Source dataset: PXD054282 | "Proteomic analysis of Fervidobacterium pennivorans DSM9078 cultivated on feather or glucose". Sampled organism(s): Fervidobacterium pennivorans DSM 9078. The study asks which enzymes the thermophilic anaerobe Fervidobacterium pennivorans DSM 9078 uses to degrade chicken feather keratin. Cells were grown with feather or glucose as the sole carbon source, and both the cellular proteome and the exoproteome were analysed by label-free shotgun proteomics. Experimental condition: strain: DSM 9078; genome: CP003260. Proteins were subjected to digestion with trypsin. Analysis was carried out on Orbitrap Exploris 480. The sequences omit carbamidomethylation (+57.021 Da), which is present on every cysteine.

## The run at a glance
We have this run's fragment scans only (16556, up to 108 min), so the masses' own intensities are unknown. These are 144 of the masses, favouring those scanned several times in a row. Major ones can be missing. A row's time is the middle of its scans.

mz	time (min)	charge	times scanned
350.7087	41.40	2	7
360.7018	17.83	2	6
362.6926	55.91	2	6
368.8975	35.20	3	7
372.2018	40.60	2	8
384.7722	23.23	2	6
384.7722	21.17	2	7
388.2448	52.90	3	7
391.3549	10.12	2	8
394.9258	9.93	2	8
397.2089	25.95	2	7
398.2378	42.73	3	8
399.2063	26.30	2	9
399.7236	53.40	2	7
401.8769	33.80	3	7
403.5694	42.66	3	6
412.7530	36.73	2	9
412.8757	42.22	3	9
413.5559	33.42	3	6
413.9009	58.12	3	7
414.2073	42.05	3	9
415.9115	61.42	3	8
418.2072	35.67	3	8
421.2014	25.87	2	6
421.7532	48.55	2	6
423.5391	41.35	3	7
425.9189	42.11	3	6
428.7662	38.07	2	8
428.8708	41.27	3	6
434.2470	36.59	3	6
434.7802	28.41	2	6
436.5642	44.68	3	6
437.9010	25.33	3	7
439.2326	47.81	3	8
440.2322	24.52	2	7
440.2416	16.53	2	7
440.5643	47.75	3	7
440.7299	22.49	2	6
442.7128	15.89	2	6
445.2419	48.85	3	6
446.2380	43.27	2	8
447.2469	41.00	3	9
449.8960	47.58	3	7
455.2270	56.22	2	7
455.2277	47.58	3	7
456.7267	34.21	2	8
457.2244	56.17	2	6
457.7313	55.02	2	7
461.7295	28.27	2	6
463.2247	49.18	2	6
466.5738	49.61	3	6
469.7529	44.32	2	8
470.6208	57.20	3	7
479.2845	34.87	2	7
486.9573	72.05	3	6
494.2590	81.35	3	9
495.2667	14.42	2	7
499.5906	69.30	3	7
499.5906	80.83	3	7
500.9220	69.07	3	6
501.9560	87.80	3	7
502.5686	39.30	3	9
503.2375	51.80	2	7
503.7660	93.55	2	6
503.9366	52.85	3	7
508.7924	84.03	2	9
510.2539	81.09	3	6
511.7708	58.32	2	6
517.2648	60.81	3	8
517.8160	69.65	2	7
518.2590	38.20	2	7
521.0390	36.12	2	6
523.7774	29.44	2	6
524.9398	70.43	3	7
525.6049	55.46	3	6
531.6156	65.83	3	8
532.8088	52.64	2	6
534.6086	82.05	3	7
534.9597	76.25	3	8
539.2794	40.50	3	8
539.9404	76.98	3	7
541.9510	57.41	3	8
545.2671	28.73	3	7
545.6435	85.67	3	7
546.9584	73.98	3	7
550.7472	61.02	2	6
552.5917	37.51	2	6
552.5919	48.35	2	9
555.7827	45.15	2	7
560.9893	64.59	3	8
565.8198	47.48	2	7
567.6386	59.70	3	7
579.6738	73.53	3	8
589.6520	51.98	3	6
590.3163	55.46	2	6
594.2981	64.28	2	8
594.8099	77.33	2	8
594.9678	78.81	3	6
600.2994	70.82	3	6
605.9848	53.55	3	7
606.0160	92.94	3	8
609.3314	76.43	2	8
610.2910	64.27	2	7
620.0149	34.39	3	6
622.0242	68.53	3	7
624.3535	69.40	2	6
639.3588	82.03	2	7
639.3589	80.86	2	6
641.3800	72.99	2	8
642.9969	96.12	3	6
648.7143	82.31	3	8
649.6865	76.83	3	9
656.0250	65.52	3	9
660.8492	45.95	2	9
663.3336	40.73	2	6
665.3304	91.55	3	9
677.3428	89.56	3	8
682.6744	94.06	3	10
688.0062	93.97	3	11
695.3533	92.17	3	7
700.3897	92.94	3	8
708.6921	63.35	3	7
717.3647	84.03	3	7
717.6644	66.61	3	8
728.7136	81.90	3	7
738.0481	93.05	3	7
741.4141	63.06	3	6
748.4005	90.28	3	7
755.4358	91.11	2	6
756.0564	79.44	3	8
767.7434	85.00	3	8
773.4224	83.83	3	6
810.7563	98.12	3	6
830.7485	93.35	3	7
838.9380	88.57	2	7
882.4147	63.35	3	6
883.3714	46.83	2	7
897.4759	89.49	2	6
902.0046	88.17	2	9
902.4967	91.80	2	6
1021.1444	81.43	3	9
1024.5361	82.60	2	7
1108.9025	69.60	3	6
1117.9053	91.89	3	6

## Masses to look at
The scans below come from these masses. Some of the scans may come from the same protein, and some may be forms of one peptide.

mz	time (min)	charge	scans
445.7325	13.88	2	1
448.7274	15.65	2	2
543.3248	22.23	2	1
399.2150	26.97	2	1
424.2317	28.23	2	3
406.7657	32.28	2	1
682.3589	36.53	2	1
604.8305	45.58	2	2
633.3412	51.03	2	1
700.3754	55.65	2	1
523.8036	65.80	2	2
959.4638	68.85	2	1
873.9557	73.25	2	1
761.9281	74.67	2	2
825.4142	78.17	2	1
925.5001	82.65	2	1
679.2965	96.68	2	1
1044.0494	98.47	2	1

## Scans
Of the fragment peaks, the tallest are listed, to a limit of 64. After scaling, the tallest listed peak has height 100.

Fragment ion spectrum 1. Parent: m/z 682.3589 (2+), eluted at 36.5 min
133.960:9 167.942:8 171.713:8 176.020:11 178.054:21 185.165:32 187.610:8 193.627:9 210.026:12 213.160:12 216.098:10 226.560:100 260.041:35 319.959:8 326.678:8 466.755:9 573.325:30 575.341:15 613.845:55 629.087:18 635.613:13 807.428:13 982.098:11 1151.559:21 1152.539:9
Annotation:
a2: 185.165
y5: 573.325
y10: 1151.559
y7: 807.428
b2: 213.160
Sequence: IVSQEYAPEVTK (prob. 0.90)

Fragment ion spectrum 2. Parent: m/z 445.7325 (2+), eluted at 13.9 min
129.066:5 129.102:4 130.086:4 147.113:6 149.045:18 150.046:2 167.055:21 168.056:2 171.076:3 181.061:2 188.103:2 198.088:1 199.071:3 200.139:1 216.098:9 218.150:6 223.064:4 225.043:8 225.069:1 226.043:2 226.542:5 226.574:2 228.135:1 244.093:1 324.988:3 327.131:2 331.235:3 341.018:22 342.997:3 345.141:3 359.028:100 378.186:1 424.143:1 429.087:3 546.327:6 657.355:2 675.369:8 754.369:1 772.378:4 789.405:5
Annotation:
b2: 216.098
y6: 675.369
y2: 218.150
y1: 147.113
y5: 546.327
y7: 789.405
y1-NH3: 130.086
y1-H2O: 129.102
y7-NH3: 772.378
b3: 345.141
y3: 331.235
b2-NH3: 199.071
y6-H2O: 657.355
b3-H2O: 327.131
a2: 188.103
y2-H2O: 200.139
b2-H2O: 198.088
Sequence: TNETNLAK (prob. 0.99)

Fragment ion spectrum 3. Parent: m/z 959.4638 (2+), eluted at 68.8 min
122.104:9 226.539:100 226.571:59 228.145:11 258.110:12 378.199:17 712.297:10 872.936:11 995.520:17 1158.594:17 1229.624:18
Annotation:
y12: 1229.624
y11: 1158.594
y10: 995.520
y4: 378.199
b3-H2O: 258.110
Sequence: STSIDNAAYGVNAYLSGSK (prob. 0.60)

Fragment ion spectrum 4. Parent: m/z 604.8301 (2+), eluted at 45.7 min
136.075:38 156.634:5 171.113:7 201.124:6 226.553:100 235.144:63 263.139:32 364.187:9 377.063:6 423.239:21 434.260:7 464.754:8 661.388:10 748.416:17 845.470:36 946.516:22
Annotation:
a2: 235.144
immonium Y: 136.075
y9: 845.470
b2: 263.139
y10: 946.516
y9^2: 423.239
y8: 748.416
y7: 661.388
b3: 364.187
y10-H2O^2: 464.754
y4: 434.260
int(GI): 171.113
int(VT): 201.124
Sequence: YVTPSGGISLSK (prob. 0.90)

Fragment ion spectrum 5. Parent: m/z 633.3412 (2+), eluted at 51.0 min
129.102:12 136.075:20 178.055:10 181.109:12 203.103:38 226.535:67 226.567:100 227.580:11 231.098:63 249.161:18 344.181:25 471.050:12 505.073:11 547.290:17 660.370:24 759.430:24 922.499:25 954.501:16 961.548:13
Annotation:
b2: 231.098
a2: 203.103
b3: 344.181
y8: 922.499
y6: 660.370
y7: 759.430
immonium Y: 136.075
y5: 547.290
y1-H2O: 129.102
Sequence: TELYVLTQNGK (prob. 0.99)

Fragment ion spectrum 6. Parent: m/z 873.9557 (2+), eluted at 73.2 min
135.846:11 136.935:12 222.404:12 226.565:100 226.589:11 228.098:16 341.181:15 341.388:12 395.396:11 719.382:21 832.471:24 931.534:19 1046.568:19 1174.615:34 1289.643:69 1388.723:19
Annotation:
y12: 1289.643
y11: 1174.615
y7: 832.471
y6: 719.382
y9: 1046.568
y13: 1388.723
y8: 931.534
b4-H2O: 341.181
Sequence: LGSTVDGADVIYNIGPR (prob. 0.90)

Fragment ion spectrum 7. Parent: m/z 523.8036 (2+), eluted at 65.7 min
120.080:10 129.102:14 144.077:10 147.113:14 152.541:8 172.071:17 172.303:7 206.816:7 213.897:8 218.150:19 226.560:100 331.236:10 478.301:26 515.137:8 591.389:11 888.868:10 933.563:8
Annotation:
y4: 478.301
y2: 218.150
b2: 172.071
y1: 147.113
y1-H2O: 129.102
y5: 591.389
y3: 331.236
a2: 144.077
immonium F: 120.080
Sequence: NGGNLLFLAK (prob. 0.99)

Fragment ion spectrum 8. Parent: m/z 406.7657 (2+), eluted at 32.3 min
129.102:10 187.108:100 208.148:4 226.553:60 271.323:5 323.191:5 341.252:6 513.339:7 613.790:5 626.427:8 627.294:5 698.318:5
Annotation: -
Sequence: no confident match

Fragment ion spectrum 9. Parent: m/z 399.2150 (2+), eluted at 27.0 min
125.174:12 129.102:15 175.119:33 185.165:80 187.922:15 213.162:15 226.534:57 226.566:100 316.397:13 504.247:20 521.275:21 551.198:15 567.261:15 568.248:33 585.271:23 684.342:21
Annotation:
a2: 185.165
y5-NH3: 568.248
y5: 585.271
y5-CH4SO: 521.275
y6: 684.342
b5: 504.247
b2: 213.162
y1-H2O: 129.102
y5-H2O: 567.261
Sequence: LVSM[+15.9949]GFK (prob. 0.98)

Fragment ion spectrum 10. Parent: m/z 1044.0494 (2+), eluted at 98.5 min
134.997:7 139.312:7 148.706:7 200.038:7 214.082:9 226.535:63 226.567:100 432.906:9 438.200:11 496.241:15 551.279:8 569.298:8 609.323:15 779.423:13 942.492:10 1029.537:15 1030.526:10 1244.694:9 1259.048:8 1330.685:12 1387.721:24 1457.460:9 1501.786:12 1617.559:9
Annotation:
y13: 1387.721
y5: 609.323
y4: 496.241
y9: 1029.537
y7: 779.423
y12: 1330.685
y8: 942.492
b6-H2O: 569.298
Sequence: ELSGSLLGSTISYGLLYDAK (prob. 0.90)

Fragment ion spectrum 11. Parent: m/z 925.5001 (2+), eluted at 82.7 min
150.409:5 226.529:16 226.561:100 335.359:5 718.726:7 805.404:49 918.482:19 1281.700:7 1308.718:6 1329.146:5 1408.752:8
Annotation:
y9: 805.404
y10: 918.482
y14: 1408.752
Sequence: GIDGVTYLIIPSSTTGAGK (prob. 0.60)

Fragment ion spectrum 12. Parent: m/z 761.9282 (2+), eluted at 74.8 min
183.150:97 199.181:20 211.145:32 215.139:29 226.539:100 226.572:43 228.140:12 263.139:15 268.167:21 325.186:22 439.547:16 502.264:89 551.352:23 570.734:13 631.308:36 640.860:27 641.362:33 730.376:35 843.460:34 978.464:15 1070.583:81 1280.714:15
Annotation:
int(IP-CO): 183.150
y5: 502.264
y11: 1070.583
y6: 631.308
y7: 730.376
y8: 843.460
y13^2+i: 641.362
int(IP): 211.145
a2: 215.139
y13^2: 640.860
int(PIGG): 325.186
int(PIG): 268.167
y13: 1280.714
Sequence: EIPIGGLIVEPGNSK (prob. 0.90)

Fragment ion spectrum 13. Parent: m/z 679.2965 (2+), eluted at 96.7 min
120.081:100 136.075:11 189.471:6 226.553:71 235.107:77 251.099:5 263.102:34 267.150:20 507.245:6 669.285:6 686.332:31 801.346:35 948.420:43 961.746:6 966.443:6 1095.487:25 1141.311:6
Annotation:
immonium F: 120.081
a2: 235.107
y7: 948.420
y6: 801.346
b2: 263.102
y8: 1095.487
immonium Y: 136.075
Sequence: DFFFDYNSFR (prob. 0.90)

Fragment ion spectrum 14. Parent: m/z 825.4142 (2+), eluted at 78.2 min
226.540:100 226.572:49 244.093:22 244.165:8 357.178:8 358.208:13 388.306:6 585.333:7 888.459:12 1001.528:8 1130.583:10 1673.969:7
Annotation:
b3: 244.093
y3: 358.208
y9: 888.459
y11: 1130.583
y2: 244.165
b4: 357.178
y6: 585.333
Sequence: DGALYEITMAGAVNPK (prob. 0.99)

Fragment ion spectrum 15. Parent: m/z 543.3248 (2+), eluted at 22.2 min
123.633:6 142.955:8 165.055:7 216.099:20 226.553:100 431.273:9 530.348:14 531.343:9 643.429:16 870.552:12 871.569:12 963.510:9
Annotation:
b2: 216.099
y6: 643.429
y5: 530.348
y8: 870.552
y4: 431.273
Sequence: NTNLLVAGKR (prob. 0.90)

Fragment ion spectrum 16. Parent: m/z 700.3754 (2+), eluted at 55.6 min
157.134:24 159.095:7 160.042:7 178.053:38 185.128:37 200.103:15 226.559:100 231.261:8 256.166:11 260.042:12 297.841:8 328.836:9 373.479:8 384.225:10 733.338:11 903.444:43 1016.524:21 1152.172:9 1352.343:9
Annotation:
y8: 903.444
b2: 185.128
a2: 157.134
y9: 1016.524
int(AQ): 200.103
b3: 256.166
y6: 733.338
b4: 384.225
Sequence: ALAQLGIENDVEK (prob. 0.90)

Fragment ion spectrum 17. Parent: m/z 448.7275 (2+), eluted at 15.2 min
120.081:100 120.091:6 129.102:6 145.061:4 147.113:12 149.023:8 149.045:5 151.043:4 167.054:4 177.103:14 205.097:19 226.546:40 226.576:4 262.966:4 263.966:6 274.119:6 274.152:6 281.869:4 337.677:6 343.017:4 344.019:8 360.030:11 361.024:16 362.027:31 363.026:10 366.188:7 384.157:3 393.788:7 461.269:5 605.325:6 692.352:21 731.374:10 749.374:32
Annotation:
immonium F: 120.081
y9: 749.374
y8: 692.352
b2: 205.097
a2: 177.103
y1: 147.113
y9-H2O: 731.374
y9-H2O^2: 366.188
y7: 605.325
y1-H2O: 129.102
y8-H2O^2: 337.677
b3-H2O: 274.119
y5: 461.269
int(GS): 145.061
Sequence: FGSGSGGTVK (prob. 0.99)

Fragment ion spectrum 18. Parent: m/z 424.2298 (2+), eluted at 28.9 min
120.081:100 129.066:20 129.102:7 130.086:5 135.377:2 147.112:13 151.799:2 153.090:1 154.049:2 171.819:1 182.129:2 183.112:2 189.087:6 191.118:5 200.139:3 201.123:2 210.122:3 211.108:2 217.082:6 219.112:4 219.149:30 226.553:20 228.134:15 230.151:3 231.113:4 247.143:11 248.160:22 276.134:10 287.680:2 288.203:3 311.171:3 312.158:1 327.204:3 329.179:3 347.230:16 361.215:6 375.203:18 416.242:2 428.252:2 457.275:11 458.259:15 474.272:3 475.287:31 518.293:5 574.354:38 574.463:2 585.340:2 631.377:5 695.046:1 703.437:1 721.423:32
Annotation:
b4: 458.259
y1: 147.112
y1-H2O: 129.102
a2: 189.087
b2: 217.082
y1-NH3: 130.086
y4: 518.293
y5: 631.377
b3-H2O: 312.158
Sequence: TDLKENK (prob. 0.50)

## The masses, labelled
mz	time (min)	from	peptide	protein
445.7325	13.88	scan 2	TNETNLAK	Uncharacterized protein (H9U9J2)
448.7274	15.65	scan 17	FGSGSGGTVK	Uncharacterized protein (H9U9J2)
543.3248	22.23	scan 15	NTNLLVAGKR	Adenosylhomocysteinase (H9UAH2)
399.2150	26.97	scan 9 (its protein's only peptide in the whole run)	LVSM[+15.9949]GFK	thpR (rests on one peptide)
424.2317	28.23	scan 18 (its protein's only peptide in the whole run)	TDLKENK (only a guess)	Site-specific integrase (A0A7V4KEI5), if the peptide is right (rests on one peptide)
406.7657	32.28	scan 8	unassigned	-
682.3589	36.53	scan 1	IVSQEYAPEVTK	Uncharacterized protein (H9U9J2)
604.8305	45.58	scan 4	YVTPSGGISLSK	Uncharacterized protein (H9U9J2)
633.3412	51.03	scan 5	TELYVLTQNGK	Uncharacterized protein (H9U9J2)
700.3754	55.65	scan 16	ALAQLGIENDVEK	Transketolase (H9UER5)
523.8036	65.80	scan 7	NGGNLLFLAK	Uncharacterized protein (H9U9J2)
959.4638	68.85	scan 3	STSIDNAAYGVNAYLSGSK (uncertain)	Uncharacterized protein (H9U9J2), if the peptide is right
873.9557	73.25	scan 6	LGSTVDGADVIYNIGPR	Uncharacterized protein (H9U9J2)
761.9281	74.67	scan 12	EIPIGGLIVEPGNSK	2-oxoacid:acceptor oxidoreductase, delta subunit, pyruvate/2-ketoisovalerate family (H9UCP7)
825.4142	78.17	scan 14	DGALYEITMAGAVNPK	Uncharacterized protein (H9U9J2)
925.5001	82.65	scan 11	GIDGVTYLIIPSSTTGAGK (uncertain)	Uncharacterized protein (H9U9J2), if the peptide is right
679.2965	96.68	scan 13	DFFFDYNSFR	Uncharacterized protein (H9U9J2)
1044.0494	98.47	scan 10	ELSGSLLGSTISYGLLYDAK	Uncharacterized protein (H9U9J2)

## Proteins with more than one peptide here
- Scans 1, 2, 4, 5, 6, 7, 10, 13, 14 and 17: 10 peptides of Uncharacterized protein (Ferpe_0022, H9U9J2). These scans cover residues 53-78, 120-129, 195-205, 438-457, 474-481, 509-520, 585-594, 707-718 and 828-844 of its 892 residues. Scans 3 and 11 may belong here too.